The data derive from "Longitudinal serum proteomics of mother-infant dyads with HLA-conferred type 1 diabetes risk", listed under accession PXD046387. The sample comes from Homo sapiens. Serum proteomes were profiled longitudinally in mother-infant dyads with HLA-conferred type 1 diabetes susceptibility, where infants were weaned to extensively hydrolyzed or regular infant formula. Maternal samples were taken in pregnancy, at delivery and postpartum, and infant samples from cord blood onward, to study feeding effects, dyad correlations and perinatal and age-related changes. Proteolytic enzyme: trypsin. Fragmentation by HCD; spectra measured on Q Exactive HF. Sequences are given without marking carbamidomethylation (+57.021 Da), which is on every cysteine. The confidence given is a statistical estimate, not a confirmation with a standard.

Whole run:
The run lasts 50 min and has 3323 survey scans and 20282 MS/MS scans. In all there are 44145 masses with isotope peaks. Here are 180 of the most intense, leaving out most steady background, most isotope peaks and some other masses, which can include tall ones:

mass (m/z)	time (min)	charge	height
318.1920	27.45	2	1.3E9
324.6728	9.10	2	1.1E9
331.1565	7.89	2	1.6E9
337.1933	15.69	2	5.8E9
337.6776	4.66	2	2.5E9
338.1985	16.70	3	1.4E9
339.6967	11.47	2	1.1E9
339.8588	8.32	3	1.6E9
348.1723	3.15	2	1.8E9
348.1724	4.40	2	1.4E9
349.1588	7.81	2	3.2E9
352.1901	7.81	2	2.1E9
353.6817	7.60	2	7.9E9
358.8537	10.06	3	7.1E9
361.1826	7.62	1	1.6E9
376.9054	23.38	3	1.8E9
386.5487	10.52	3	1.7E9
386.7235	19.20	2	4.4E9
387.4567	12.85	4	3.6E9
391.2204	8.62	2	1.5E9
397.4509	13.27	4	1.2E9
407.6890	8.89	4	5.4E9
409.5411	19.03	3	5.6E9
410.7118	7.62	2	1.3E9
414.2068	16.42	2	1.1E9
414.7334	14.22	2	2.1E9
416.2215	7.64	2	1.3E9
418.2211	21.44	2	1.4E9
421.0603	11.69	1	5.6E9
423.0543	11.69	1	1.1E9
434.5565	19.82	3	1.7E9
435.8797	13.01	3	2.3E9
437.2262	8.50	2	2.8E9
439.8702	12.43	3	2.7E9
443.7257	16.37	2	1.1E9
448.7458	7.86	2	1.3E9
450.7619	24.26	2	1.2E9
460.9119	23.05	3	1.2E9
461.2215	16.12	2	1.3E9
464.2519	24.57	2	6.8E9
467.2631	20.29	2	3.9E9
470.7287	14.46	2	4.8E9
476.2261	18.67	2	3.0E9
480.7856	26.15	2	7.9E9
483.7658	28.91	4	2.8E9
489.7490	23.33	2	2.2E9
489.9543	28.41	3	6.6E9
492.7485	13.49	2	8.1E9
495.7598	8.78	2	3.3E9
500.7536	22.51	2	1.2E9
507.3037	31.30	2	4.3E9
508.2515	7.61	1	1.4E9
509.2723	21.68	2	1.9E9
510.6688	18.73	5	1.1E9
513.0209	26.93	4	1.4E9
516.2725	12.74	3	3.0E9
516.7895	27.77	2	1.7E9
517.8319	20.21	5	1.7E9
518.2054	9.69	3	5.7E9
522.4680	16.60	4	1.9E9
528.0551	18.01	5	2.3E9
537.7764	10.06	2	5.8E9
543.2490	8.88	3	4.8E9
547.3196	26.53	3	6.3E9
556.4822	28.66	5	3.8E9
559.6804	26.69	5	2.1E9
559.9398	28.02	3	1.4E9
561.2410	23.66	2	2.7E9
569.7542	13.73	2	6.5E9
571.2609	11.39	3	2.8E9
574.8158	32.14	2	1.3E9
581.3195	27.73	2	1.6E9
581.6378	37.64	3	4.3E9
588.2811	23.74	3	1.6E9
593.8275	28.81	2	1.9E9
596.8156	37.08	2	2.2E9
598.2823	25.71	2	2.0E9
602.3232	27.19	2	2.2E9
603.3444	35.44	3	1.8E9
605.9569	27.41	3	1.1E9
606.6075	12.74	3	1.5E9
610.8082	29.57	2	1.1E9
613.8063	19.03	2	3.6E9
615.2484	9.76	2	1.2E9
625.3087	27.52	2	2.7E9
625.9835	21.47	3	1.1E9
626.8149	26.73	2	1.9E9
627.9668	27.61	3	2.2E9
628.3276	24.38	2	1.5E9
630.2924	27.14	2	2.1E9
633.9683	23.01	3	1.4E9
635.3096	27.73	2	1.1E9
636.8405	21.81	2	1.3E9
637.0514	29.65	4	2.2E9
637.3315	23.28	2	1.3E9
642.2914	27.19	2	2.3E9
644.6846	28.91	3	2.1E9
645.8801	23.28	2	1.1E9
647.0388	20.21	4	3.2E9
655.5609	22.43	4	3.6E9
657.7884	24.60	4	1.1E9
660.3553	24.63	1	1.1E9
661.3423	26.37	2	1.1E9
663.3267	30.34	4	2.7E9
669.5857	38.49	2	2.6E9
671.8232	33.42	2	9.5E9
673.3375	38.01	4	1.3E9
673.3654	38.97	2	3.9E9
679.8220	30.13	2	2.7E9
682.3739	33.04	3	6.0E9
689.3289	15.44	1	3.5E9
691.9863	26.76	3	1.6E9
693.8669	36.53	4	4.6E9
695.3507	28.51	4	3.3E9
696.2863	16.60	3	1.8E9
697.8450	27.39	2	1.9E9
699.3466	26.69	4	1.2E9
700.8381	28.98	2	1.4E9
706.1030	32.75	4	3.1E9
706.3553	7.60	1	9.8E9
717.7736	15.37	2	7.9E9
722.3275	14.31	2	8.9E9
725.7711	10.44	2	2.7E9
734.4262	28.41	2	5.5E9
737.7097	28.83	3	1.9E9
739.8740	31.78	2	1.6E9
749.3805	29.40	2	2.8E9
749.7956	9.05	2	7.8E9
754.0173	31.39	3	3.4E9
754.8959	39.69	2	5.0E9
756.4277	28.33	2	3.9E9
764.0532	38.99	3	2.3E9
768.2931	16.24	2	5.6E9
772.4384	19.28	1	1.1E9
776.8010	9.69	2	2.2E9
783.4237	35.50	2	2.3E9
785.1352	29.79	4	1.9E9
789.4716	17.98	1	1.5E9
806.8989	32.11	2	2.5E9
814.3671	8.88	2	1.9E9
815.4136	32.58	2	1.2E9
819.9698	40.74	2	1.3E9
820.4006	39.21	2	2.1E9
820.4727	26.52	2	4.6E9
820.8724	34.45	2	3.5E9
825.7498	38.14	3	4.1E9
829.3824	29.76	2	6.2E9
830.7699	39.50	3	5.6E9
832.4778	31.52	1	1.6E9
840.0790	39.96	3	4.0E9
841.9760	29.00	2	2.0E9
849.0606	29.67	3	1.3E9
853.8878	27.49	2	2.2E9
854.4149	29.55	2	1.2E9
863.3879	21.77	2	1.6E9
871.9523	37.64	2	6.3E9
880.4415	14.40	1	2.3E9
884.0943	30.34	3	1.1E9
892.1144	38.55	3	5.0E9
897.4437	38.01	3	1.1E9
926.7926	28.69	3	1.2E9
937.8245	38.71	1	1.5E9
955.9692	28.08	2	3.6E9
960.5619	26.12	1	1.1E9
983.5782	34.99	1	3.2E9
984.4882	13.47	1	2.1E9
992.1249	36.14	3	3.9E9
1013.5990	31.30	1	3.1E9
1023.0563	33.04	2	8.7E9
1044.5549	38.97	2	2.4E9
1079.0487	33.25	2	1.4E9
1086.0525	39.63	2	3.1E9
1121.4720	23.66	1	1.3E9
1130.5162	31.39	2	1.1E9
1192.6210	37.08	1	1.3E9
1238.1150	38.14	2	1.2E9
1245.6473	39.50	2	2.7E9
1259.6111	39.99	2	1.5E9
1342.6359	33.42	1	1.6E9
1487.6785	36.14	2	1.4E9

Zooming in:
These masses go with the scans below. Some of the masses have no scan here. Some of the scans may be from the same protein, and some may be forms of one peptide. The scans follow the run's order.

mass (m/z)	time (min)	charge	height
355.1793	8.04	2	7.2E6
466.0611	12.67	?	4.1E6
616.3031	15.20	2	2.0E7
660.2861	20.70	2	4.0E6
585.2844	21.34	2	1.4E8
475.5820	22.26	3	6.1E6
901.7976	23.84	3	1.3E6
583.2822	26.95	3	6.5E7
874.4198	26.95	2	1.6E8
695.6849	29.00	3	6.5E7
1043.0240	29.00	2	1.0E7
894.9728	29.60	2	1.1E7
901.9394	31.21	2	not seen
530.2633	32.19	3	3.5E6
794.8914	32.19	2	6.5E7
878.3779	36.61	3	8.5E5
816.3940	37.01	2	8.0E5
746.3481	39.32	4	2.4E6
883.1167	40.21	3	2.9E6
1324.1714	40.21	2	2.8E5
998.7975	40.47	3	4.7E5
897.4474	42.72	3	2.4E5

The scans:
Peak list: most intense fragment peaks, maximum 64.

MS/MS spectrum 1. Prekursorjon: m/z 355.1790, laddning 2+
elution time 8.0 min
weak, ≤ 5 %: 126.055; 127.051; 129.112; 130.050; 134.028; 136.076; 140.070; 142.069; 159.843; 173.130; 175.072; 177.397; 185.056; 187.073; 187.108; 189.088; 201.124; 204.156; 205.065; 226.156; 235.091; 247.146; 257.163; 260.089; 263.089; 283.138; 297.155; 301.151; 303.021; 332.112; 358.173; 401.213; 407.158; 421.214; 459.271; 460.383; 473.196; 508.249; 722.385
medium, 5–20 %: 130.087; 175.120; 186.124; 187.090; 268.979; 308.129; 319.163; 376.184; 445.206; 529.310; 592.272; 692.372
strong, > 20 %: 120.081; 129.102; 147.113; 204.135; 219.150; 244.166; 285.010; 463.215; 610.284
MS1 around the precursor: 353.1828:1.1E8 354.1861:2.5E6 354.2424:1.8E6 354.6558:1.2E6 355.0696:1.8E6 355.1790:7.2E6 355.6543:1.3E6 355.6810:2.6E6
Peak labels:
147.113	y(1) +K
204.135	y(2) +G
319.163	y(3) +D
376.184	y(4) +G
463.215	y(5) +S
610.284	y(6) +F
247.146	b(2) +VF
129.102	y(1)-H2O
130.087	y(1)-NH3
186.124	y(2)-H2O
187.108	y(2)-NH3
301.151	y(3)-H2O
358.173	y(4)-H2O
445.206	y(5)-H2O
592.272	y(6)-H2O
219.150	a(2)
260.089	int SGD
407.158	int FSGD
120.081	imm F
Putative IDs:
1. VFSGDGK, secure
From: Complement component C7 (C7, P10643)

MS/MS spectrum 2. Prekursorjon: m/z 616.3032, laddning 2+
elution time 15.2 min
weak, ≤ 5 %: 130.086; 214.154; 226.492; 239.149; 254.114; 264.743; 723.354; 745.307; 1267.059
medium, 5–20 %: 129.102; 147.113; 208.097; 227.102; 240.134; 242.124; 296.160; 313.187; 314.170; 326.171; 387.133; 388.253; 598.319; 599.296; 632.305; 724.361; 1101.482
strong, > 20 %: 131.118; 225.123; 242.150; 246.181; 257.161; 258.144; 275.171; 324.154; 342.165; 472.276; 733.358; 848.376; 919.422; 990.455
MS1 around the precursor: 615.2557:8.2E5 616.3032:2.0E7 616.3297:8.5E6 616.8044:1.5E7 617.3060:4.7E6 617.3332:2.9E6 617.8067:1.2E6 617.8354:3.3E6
Peak labels:
147.113	y(1) +K
246.181	y(2) +V
472.276	y(4) +PE
632.305	y(5) +C
733.358	y(6) +T
848.376	y(7) +D
919.422	y(8) +A
990.455	y(9) +A
242.150	b(2) +LQ
313.187	b(3) +A
129.102	y(1)-H2O
130.086	y(1)-NH3
1101.482	y(10)-NH3
225.123	b(2)-NH3
296.160	b(3)-NH3
214.154	a(2)
227.102	int PE
326.171	int PEV
387.133	int CPE
Putative IDs:
1. LQAADTCPEVK, secure
From: Ficolin-2 (FCN2, Q15485)

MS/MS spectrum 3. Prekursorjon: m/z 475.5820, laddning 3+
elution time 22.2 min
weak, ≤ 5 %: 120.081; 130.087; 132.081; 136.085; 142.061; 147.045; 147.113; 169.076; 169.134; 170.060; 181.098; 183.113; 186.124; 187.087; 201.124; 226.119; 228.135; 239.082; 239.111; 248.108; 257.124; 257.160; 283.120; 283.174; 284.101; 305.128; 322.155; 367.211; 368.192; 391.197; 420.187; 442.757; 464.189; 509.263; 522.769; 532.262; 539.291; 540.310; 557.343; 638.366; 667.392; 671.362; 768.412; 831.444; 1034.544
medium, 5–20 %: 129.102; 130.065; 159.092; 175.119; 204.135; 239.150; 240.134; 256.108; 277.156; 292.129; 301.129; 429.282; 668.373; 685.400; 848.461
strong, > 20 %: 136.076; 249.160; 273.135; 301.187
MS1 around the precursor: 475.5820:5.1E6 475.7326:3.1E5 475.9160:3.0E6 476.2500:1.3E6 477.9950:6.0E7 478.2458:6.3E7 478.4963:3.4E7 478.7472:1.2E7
Peak labels:
147.113	y(1) +K
204.135	y(2) +G
301.187	y(3) +P
429.282	y(4) +K
557.343	y(5) +Q
685.400	y(6) +Q
848.461	y(7) +Y
1034.544	y(8) +W
277.156	b(2) +YL
391.197	b(3) +N
129.102	y(1)-H2O
130.087	y(1)-NH3
186.124	y(2)-H2O
540.310	y(5)-NH3
668.373	y(6)-NH3
831.444	y(7)-NH3
509.263	y(8)-NH3(2+)
249.160	a(2)
228.135	int LN
257.124	int QQ
257.160	int QK
273.135	int NW-CO
292.129	int YQ
301.129	int NW
420.187	int YQQ
136.076	imm Y
159.092	imm W
Putative IDs:
1. YLNWYQQKPGK, secure
From: Immunoglobulin kappa variable 1-39 (IGKV1-39, P01597) (or a close relative)

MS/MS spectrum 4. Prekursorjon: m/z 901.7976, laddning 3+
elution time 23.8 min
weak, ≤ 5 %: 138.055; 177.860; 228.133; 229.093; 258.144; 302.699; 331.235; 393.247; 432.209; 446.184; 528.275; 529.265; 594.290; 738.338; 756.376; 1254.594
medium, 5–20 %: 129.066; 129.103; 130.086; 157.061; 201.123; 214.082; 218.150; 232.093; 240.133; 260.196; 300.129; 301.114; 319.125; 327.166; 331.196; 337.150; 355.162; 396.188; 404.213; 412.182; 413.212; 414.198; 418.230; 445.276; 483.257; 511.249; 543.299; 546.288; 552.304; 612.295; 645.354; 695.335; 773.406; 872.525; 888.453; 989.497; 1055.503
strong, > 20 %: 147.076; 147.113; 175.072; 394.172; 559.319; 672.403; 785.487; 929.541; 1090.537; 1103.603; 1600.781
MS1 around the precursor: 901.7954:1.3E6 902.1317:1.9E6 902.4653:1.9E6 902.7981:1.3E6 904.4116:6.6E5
Peak labels:
147.113	y(1) +K
218.150	y(2) +A
418.230	y(4) +AE
546.288	y(5) +Q
645.354	y(6) +V
773.406	y(7) +Q
888.453	y(8) +D
989.497	y(9) +T
1090.537	y(10) +T
228.133	b(2) +QV
129.103	y(1)-H2O
130.086	y(1)-NH3
201.123	y(2)-NH3
528.275	y(5)-H2O
529.265	y(5)-NH3
1600.781	y(16)-H2O
240.133	int GVT-H2O
258.144	int GVT
446.184	int TTDQ
Putative IDs:
1. QVWSLREGKQ(+0.98)VGSGVTTDQVQAEAK at M+1, probable
From: Immunoglobulin mu heavy chain (P0DOX6)

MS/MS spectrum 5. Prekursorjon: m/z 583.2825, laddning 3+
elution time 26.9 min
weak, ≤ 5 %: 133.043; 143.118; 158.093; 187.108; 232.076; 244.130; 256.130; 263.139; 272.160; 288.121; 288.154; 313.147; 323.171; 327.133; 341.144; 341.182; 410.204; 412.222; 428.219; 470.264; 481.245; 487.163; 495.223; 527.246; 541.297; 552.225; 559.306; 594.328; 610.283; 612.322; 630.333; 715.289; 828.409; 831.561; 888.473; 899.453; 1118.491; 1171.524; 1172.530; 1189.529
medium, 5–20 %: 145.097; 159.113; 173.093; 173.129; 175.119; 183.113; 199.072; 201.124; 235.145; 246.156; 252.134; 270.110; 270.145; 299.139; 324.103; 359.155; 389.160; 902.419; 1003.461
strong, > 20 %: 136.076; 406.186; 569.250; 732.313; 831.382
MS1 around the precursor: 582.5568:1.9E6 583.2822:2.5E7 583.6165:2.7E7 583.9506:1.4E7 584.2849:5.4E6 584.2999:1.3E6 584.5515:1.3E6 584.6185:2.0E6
Peak labels:
175.119	y(1) +R
246.156	y(2) +A
406.186	y(3) +C
569.250	y(4) +Y
732.313	y(5) +Y
831.382	y(6) +V
902.419	y(7) +A
1003.461	y(8) +T
1118.491	y(9) +D
1189.529	y(10) +A
201.124	b(2) +LS
288.154	b(3) +S
559.306	b(6) +VTA
158.093	y(1)-NH3
389.160	y(3)-NH3
552.225	y(4)-NH3
715.289	y(5)-NH3
1171.524	y(10)-H2O
183.113	b(2)-H2O
270.145	b(3)-H2O
470.264	b(5)-H2O
541.297	b(6)-H2O
828.409	b(9)-H2O
899.453	b(10)-H2O
173.129	a(2)
145.097	int TA-CO
159.113	int SV-CO
173.093	int TA
187.108	int SV
232.076	int CA
235.145	int VY-CO
244.130	int TAA
263.139	int VY
270.110	int ADT-H2O
272.160	int VTA
288.121	int ADT
299.139	int YY-CO
324.103	int YC
327.133	int YY
359.155	int TAAD
487.163	int YYC
133.043	imm C(cam)
136.076	imm Y
1172.530	y(10)-H2O M+1
Putative IDs:
1. LSSVTAADTAVYYCAR, secure
From: Immunoglobulin heavy variable 4-39 (IGHV4-39, P01824) (or a close relative)

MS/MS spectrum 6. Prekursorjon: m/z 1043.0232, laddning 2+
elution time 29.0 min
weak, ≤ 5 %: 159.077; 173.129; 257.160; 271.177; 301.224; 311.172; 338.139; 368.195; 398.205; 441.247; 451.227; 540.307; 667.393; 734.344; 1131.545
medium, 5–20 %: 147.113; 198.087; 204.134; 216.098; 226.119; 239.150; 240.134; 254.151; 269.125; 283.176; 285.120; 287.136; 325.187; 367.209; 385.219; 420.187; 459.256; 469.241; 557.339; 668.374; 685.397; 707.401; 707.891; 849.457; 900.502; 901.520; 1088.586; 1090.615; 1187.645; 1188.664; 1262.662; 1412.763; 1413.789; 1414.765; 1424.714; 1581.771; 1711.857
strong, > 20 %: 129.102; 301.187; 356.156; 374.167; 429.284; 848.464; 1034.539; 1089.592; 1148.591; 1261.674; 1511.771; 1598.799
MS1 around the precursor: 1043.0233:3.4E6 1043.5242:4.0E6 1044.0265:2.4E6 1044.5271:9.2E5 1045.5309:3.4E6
Relative to scan 3, the neutral mass is about 660.31 Da heavier. Shared peaks include that scan's y(1), y(2), y(3), y(4), y(5), y(6), y(7) and y(8).
Peak labels:
147.113	y(1) +K
204.134	y(2) +G
301.187	y(3) +P
429.284	y(4) +K
557.339	y(5) +Q
685.397	y(6) +Q
848.464	y(7) +Y
1034.539	y(8) +W
1148.591	y(9) +N
1261.674	y(10) +L
1424.714	y(11) +Y
1511.771	y(12) +S
1598.799	y(13) +S
1711.857	y(14) +I
159.077	b(2) +AS
287.136	b(3) +Q
374.167	b(4) +S
129.102	y(1)-H2O
283.176	y(3)-H2O
540.307	y(5)-NH3
668.374	y(6)-NH3
1131.545	y(9)-NH3
1581.771	y(13)-NH3
269.125	b(3)-H2O
356.156	b(4)-H2O
469.241	b(5)-H2O
198.087	int SQ-H2O
216.098	int SQ
257.160	int QK
385.219	int QQK
420.187	int YQQ
Putative IDs:
1. ASQSISSYLNWYQQKPGK, secure
From: Immunoglobulin kappa variable 1-39 (IGKV1-39, P01597)

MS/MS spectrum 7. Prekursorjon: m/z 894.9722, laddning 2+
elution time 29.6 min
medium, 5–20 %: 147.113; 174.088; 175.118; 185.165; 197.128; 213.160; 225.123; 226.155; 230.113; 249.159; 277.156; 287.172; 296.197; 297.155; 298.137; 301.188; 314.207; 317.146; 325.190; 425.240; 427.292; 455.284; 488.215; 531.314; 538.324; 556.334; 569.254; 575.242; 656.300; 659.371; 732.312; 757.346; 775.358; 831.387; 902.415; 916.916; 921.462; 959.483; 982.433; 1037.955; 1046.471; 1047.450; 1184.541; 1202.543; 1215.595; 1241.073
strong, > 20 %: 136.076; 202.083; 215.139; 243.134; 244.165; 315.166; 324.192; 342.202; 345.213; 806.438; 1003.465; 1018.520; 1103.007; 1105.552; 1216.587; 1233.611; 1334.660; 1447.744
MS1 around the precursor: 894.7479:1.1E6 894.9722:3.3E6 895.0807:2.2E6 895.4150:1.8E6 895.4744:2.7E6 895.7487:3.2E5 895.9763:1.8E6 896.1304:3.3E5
Peak labels:
147.113	y(1) +K
244.165	y(2) +P
345.213	y(3) +T
531.314	y(5) +SV
659.371	y(6) +Q
806.438	y(7) +F
921.462	y(8) +D
1018.520	y(9) +P
1105.552	y(10) +S
1233.611	y(11) +Q
1334.660	y(12) +T
1447.744	y(13) +L
243.134	b(2) +EI
342.202	b(3) +V
455.284	b(4) +L
556.334	b(5) +T
226.155	y(2)-H2O
1215.595	y(11)-H2O
1216.587	y(11)-NH3
225.123	b(2)-H2O
324.192	b(3)-H2O
538.324	b(5)-H2O
215.139	a(2)
314.207	a(3)
427.292	a(4)
185.165	int IV-CO
213.160	int IV
230.113	int TQ
297.155	int QSV-H2O
315.166	int QSV
317.146	int TQS
488.215	int PDFQ
575.242	int PDFQS
Putative IDs:
1. EIVLTQSPDFQSVTPK, secure
From: Immunoglobulin kappa variable 6-21 (IGKV6-21, A0A0C4DH24) (or a close relative)

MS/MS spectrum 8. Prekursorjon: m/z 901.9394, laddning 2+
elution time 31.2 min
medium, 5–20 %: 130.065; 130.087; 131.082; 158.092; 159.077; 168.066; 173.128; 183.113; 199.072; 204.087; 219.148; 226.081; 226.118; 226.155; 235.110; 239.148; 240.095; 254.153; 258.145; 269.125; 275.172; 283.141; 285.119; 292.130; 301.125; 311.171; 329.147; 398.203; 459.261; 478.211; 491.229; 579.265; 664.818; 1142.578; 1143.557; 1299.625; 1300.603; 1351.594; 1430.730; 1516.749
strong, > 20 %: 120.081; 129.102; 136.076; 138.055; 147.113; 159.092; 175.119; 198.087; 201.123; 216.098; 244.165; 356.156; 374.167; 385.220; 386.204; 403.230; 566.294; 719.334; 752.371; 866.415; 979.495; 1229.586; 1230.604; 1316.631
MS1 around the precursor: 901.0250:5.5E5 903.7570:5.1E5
Compared with scan 6, this peptide measures about 282.17 Da lighter. Recurring here: scan 6's b(2), b(4) and y(1). Shifted by that mass: that scan's y(5) to 275.172 (y(2) here), y(6) to 403.230 (y(3) here), y(7) to 566.294 (y(4) here), y(8) to 752.371 (y(5) here), y(9) to 866.415 (y(6) here).
Peak labels:
147.113	y(1) +K
275.172	y(2) +Q
403.230	y(3) +Q
566.294	y(4) +Y
752.371	y(5) +W
866.415	y(6) +N
979.495	y(7) +L
1142.578	y(8) +Y
1229.586	y(9) +S
1316.631	y(10) +S
1516.749	y(12) +SI
159.077	b(2) +AS
374.167	b(4) +QS
129.102	y(1)-H2O
130.087	y(1)-NH3
258.145	y(2)-NH3
385.220	y(3)-H2O
386.204	y(3)-NH3
269.125	b(3)-H2O
356.156	b(4)-H2O
131.082	a(2)
173.128	int SI-CO
183.113	int SI-H2O
198.087	int SQ-H2O
201.123	int SI
216.098	int SQ
292.130	int YQ
478.211	int WYQ
136.076	imm Y
159.092	imm W
Putative IDs:
1. ASQSISSYLNWYQQK, secure
From: Immunoglobulin kappa variable 1-39 (IGKV1-39, P01597)

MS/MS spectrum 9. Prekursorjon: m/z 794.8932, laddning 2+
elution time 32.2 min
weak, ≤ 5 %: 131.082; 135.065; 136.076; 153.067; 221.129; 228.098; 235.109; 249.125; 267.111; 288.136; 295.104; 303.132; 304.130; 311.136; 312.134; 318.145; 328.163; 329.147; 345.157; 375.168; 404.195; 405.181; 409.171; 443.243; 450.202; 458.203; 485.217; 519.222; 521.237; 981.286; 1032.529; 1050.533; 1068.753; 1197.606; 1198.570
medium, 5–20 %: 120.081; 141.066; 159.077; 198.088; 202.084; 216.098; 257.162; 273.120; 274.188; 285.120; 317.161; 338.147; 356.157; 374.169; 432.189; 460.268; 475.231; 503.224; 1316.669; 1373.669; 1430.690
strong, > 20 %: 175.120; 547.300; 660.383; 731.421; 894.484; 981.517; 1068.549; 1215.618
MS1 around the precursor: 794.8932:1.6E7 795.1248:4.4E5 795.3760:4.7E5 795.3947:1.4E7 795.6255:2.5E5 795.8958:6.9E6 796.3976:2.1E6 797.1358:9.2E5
Peak labels:
175.120	y(1) +R
274.188	y(2) +V
460.268	y(3) +W
547.300	y(4) +S
660.383	y(5) +I
731.421	y(6) +A
894.484	y(7) +Y
981.517	y(8) +S
1068.549	y(9) +S
1215.618	y(10) +F
1316.669	y(11) +T
159.077	b(2) +AS
216.098	b(3) +G
273.120	b(4) +G
374.169	b(5) +T
521.237	b(6) +F
257.162	y(2)-NH3
443.243	y(3)-NH3
1050.533	y(9)-H2O
1197.606	y(10)-H2O
141.066	b(2)-H2O
198.088	b(3)-H2O
356.157	b(5)-H2O
503.224	b(6)-H2O
131.082	a(2)
202.084	int SGG
221.129	int TF-CO
235.109	int FS
249.125	int TF
303.132	int SGGT
409.171	int SSYA
120.081	imm F
136.076	imm Y
Putative IDs:
1. ASGGTFSSYAISWVR, secure
From: Immunoglobulin heavy variable 1-69D (IGHV1-69D, A0A0B4J2H0) (or a close relative)

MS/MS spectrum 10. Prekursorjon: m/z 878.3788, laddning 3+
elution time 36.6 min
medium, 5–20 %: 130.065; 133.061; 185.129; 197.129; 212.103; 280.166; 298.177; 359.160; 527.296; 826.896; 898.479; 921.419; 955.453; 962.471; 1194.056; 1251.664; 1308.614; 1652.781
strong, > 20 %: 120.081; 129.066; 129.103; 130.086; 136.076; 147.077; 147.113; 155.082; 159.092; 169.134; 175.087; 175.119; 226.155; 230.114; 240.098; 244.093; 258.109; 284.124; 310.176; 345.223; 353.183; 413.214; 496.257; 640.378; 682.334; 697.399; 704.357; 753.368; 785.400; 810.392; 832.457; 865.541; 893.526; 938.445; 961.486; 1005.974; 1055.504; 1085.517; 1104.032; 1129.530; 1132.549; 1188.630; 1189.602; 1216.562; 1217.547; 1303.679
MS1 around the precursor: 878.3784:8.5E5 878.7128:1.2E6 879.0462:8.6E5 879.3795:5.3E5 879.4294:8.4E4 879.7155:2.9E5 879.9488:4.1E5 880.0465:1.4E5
Peak labels:
147.113	y(1) +K
310.176	y(2) +Y
496.257	y(3) +W
682.334	y(4) +W
753.368	y(5) +A
810.392	y(6) +G
938.445	y(7) +Q
1085.517	y(8) +F
1216.562	y(9) +M
244.093	b(2) +DQ
129.103	y(1)-H2O
130.086	y(1)-NH3
147.077	y(2)-NH3(2+)
921.419	y(7)-NH3
120.081	imm F
136.076	imm Y
159.092	imm W
Putative IDs:
1. DQDNDLNTGNCAVMFQGAWWYK, probable
From: Ficolin-2 (FCN2, Q15485)

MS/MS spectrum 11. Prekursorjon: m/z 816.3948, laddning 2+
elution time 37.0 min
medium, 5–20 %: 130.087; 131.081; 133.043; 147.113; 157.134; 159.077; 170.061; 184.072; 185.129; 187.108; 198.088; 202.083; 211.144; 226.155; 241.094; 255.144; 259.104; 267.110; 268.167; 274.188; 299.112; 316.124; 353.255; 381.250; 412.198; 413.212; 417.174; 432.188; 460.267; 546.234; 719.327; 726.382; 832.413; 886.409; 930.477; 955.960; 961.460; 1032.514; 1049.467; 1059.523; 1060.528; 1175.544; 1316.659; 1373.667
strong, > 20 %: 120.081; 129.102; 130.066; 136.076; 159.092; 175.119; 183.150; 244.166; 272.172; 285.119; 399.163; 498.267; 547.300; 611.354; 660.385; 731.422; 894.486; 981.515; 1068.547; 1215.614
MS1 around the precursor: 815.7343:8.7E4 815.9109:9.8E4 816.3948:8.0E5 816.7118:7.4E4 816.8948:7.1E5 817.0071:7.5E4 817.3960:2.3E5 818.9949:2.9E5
Against scan 9, the neutral mass is about 43.00 Da heavier. The peaks in common include scan 9's y(4), y(5), y(6), y(7), y(8), y(9), y(10) and y(11). Shifted by that mass: scan 9's b(2) to 202.083, b(3) to 259.104, b(4) to 316.124, b(5) to 417.174.
Peak labels:
175.119	y(1) +R
274.188	y(2) +V
460.267	y(3) +W
547.300	y(4) +S
660.385	y(5) +I
731.422	y(6) +A
894.486	y(7) +Y
981.515	y(8) +S
1068.547	y(9) +S
1215.614	y(10) +F
1316.659	y(11) +T
202.083	b(2) +(+43.01)-AS
259.104	b(3) +G
316.124	b(4) +G
417.174	b(5) +T
184.072	b(2)-H2O
241.094	b(3)-H2O
399.163	b(5)-H2O
546.234	b(6)-H2O
131.081	int GT-CO
157.134	int AI-CO
159.077	int GT
185.129	int AI
120.081	imm F
136.076	imm Y
159.092	imm W
Putative IDs:
1. (+43.01)-ASGGTFSSYAISWVR, probable
From: Immunoglobulin heavy variable 1-69D (IGHV1-69D, A0A0B4J2H0) (or a close relative)

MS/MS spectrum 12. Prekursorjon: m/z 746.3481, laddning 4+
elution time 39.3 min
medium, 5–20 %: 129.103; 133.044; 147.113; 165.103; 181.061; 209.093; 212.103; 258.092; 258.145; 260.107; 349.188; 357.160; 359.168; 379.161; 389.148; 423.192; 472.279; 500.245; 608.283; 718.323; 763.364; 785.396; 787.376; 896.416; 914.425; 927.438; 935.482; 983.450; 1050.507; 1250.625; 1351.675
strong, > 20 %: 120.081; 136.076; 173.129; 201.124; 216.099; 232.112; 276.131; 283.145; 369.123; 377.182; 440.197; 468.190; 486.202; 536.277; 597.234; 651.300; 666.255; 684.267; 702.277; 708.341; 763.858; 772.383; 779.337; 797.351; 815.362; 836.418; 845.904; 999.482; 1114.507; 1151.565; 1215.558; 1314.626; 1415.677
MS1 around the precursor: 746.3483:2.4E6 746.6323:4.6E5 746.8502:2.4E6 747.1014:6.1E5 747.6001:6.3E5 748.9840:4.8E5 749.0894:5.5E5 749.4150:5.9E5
Peak labels:
147.113	y(1) +K
423.192	y(3) +M(+15.99)E
536.277	y(4) +L
651.300	y(5) +D
836.418	y(7) +GK
999.482	y(8) +Y
500.245	y(8)(2+)
1114.507	y(9) +D
1215.558	y(10) +T
608.283	y(10)(2+)
1314.626	y(11) +V
1415.677	y(12) +T
708.341	y(12)(2+)
845.904	y(14)(2+) +FQ
927.438	y(15)(2+) +Y
486.202	b(4)
702.277	b(6) +ES
815.362	b(7) +L
914.425	b(8) +V
129.103	y(1)-H2O
258.145	y(2)-H2O
472.279	y(4)-CH4SO
935.482	y(8)-CH4SO
1050.507	y(9)-CH4SO
1151.565	y(10)-CH4SO
1250.625	y(11)-CH4SO
1351.675	y(12)-CH4SO
763.364	y(13)-H2O(2+)
763.858	y(13)-NH3(2+)
209.093	b(2)-H2O
369.123	b(3)-H2O
468.190	b(4)-H2O
597.234	b(5)-H2O
684.267	b(6)-H2O
797.351	b(7)-H2O
896.416	b(8)-H2O
983.450	b(9)-H2O
173.129	int SL-CO
201.124	int SL
216.099	int SQ
232.112	int CV-CO
258.092	int PC
260.107	int CV
349.188	int YGK
357.160	int PCV
377.182	int FQT
379.161	int SQY
389.148	int CVE
120.081	imm F
133.044	imm C(cam)
136.076	imm Y
Putative IDs:
1. EPCVESLVSQYFQTVTDYGKDLM(+15.99)EK, secure
From: Apolipoprotein A-II (APOA2, P02652)

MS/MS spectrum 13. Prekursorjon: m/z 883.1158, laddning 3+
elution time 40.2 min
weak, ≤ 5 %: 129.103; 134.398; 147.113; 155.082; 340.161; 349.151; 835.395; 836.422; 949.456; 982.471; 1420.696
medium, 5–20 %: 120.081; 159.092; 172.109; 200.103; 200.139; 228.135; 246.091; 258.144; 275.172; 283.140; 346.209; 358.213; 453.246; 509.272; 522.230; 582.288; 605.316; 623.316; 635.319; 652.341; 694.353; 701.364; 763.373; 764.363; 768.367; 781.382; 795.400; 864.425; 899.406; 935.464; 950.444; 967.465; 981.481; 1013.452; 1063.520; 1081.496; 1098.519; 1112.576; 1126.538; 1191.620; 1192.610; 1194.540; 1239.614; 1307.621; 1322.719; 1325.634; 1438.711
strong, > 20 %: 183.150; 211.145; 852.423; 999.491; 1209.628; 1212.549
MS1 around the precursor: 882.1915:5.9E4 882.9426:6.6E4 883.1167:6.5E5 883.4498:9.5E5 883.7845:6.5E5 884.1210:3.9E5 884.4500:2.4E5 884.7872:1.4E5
Peak labels:
147.113	y(1) +K
275.172	y(2) +Q
346.209	y(3) +A
509.272	y(4) +Y
623.316	y(5) +N
694.353	y(6) +A
795.400	y(7) +T
852.423	y(8) +G
999.491	y(9) +F
1112.576	y(10) +I
1209.628	y(11) +P
605.316	y(11)(2+)
1322.719	y(12) +I
200.103	b(2) +QA
652.341	b(7)
781.382	b(8) +E
967.465	b(9) +W
1212.549	b(12) +MGG
1325.634	b(13) +I
1438.711	b(14) +I
129.103	y(1)-H2O
258.144	y(2)-NH3
835.395	y(8)-NH3
981.481	y(9)-H2O
982.471	y(9)-NH3
1191.620	y(11)-H2O
1192.610	y(11)-NH3
522.230	b(6)-NH3
635.319	b(7)-NH3
763.373	b(8)-H2O
764.363	b(8)-NH3
949.456	b(9)-H2O
950.444	b(9)-NH3
1194.540	b(12)-H2O
1307.621	b(13)-H2O
1420.696	b(14)-H2O
172.109	a(2)
155.082	int PG
183.150	int IP-CO
211.145	int IP
228.135	int GGI
246.091	int MGG
283.140	int PGQ
340.161	int PGQG
349.151	int ANY
358.213	int PIF
453.246	int PGQGL
582.288	int PGQGLE
120.081	imm F
159.092	imm W
Putative IDs:
1. QAPGQGLEWMGGIIPIFGTANYAQK, secure
From: Immunoglobulin heavy variable 1-69D (IGHV1-69D, A0A0B4J2H0) (or a close relative)

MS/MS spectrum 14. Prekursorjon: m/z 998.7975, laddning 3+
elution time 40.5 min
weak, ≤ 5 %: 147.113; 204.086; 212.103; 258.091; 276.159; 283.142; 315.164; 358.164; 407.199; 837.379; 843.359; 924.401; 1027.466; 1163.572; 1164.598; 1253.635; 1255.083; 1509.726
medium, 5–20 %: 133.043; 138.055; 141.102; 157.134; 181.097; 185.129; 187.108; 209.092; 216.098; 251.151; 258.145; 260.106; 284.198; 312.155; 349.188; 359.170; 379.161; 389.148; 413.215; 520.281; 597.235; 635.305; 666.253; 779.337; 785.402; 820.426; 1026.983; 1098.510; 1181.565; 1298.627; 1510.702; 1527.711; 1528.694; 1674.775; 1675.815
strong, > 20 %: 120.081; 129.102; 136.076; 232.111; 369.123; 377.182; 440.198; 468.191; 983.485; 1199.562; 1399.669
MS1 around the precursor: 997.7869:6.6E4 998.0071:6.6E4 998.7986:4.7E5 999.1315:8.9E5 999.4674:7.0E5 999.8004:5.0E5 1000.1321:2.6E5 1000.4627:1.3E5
Peak labels:
147.113	y(1) +K
276.159	y(2) +E
407.199	y(3) +M
520.281	y(4) +L
635.305	y(5) +D
820.426	y(7) +GK
983.485	y(8) +Y
1098.510	y(9) +D
1199.562	y(10) +T
1298.627	y(11) +V
1399.669	y(12) +T
1527.711	y(13) +Q
1674.775	y(14) +F
1026.983	y(17)(2+) +SQY
1255.083	y(21)(2+)
843.359	b(7)
129.102	y(1)-H2O
258.145	y(2)-H2O
1181.565	y(10)-H2O
1509.726	y(13)-H2O
1510.702	y(13)-NH3
209.092	b(2)-H2O
369.123	b(3)-H2O
468.191	b(4)-H2O
597.235	b(5)-H2O
924.401	b(8)-H2O
187.108	int VS
216.098	int SQ
232.111	int CV-CO
258.091	int PC
260.106	int CV
315.164	int VSQ
349.188	int YGK
359.170	int FQT-H2O
377.182	int FQT
379.161	int SQY
389.148	int CVE
120.081	imm F
133.043	imm C(cam)
136.076	imm Y
Putative IDs:
1. EPCVES(+27.99)LVSQYFQTVTDYGKDLMEK, probable
From: Apolipoprotein A-II (APOA2, P02652)

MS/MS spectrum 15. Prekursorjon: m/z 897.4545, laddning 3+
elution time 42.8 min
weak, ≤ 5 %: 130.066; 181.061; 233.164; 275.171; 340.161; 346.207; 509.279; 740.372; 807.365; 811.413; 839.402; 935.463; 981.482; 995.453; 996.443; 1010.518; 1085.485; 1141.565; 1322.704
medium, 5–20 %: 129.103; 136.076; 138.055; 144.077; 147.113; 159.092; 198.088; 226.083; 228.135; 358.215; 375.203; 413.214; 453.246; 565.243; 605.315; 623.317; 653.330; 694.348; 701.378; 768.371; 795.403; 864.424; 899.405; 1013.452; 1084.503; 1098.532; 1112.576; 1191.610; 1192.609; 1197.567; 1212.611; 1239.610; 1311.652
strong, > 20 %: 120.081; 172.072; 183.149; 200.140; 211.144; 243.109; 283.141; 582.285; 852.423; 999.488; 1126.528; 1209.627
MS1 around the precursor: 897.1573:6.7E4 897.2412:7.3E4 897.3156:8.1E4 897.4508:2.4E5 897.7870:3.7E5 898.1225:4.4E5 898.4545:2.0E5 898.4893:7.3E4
Relative to scan 13, this peptide measures about 43.02 Da heavier. Recurring here: scan 13's y(6), y(7), y(8), y(9), y(10), y(11), y(11)(2+) and y(12).
Peak labels:
147.113	y(1) +K
275.171	y(2) +Q
346.207	y(3) +A
509.279	y(4) +Y
623.317	y(5) +N
694.348	y(6) +A
795.403	y(7) +T
852.423	y(8) +G
999.488	y(9) +F
1112.576	y(10) +I
1209.627	y(11) +P
605.315	y(11)(2+)
1322.704	y(12) +I
172.072	b(1) +(+43.01)-Q
243.109	b(2) +A
340.161	b(3) +P
129.103	y(1)-H2O
981.482	y(9)-H2O
1191.610	y(11)-H2O
1192.609	y(11)-NH3
226.083	b(2)-NH3
565.243	b(6)-NH3
807.365	b(8)-NH3
144.077	a(1)
183.149	int IP-CO
211.144	int IP
228.135	int GGI
283.141	int PGQ
358.215	int PIF
453.246	int PGQGL
582.285	int PGQGLE
120.081	imm F
136.076	imm Y
159.092	imm W
Putative IDs:
1. (+43.01)-QAPGQGLEWMGGIIPIFGTANYAQK, probable
From: Immunoglobulin heavy variable 1-69D (IGHV1-69D, A0A0B4J2H0) (or a close relative)

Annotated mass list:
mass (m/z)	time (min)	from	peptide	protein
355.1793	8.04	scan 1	VFSGDGK	C7
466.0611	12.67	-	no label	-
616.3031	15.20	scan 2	LQAADTCPEVK	FCN2
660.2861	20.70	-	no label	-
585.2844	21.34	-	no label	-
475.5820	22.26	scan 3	YLNWYQQKPGK	IGKV1-39 (or a close relative)
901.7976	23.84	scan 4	QVWSLREGKQ(+0.98)VGSGVTTDQVQAEAK at M+1	Immunoglobulin mu heavy chain (P0DOX6)
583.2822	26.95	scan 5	LSSVTAADTAVYYCAR	IGHV4-39 (or a close relative)
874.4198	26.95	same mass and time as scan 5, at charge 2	LSSVTAADTAVYYCAR	IGHV4-39 (or a close relative)
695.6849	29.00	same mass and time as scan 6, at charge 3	ASQSISSYLNWYQQKPGK	IGKV1-39
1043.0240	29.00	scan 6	ASQSISSYLNWYQQKPGK	IGKV1-39
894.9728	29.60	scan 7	EIVLTQSPDFQSVTPK	IGKV6-21 (or a close relative)
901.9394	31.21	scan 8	ASQSISSYLNWYQQK	IGKV1-39
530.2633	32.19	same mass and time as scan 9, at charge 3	ASGGTFSSYAISWVR	IGHV1-69D (or a close relative)
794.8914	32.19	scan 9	ASGGTFSSYAISWVR	IGHV1-69D (or a close relative)
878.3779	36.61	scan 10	DQDNDLNTGNCAVMFQGAWWYK	FCN2
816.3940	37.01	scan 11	(+43.01)-ASGGTFSSYAISWVR	IGHV1-69D (or a close relative)
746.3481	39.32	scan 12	EPCVESLVSQYFQTVTDYGKDLM(+15.99)EK	APOA2
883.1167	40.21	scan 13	QAPGQGLEWMGGIIPIFGTANYAQK	IGHV1-69D (or a close relative)
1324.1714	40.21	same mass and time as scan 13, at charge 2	QAPGQGLEWMGGIIPIFGTANYAQK	IGHV1-69D (or a close relative)
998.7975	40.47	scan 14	EPCVES(+27.99)LVSQYFQTVTDYGKDLMEK	APOA2
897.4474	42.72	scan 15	(+43.01)-QAPGQGLEWMGGIIPIFGTANYAQK	IGHV1-69D (or a close relative)

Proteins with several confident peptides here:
- Scans 2 and 10: 2 peptides of Ficolin-2 (FCN2, Q15485). These scans cover residues 26-36 and 247-268 of its 313 residues.
- Scans 3, 6 and 8: 3 peptides of Immunoglobulin kappa variable 1-39 (IGKV1-39, P01597). These scans cover residues 47-64 of its 117 residues. 1 of the peptides could also come from a close relative.
- Scans 9, 11, 13 and 15: 2 peptides of Immunoglobulin heavy variable 1-69D (IGHV1-69D, A0A0B4J2H0). These scans cover residues 43-82 of its 117 residues. Each could also come from a close relative.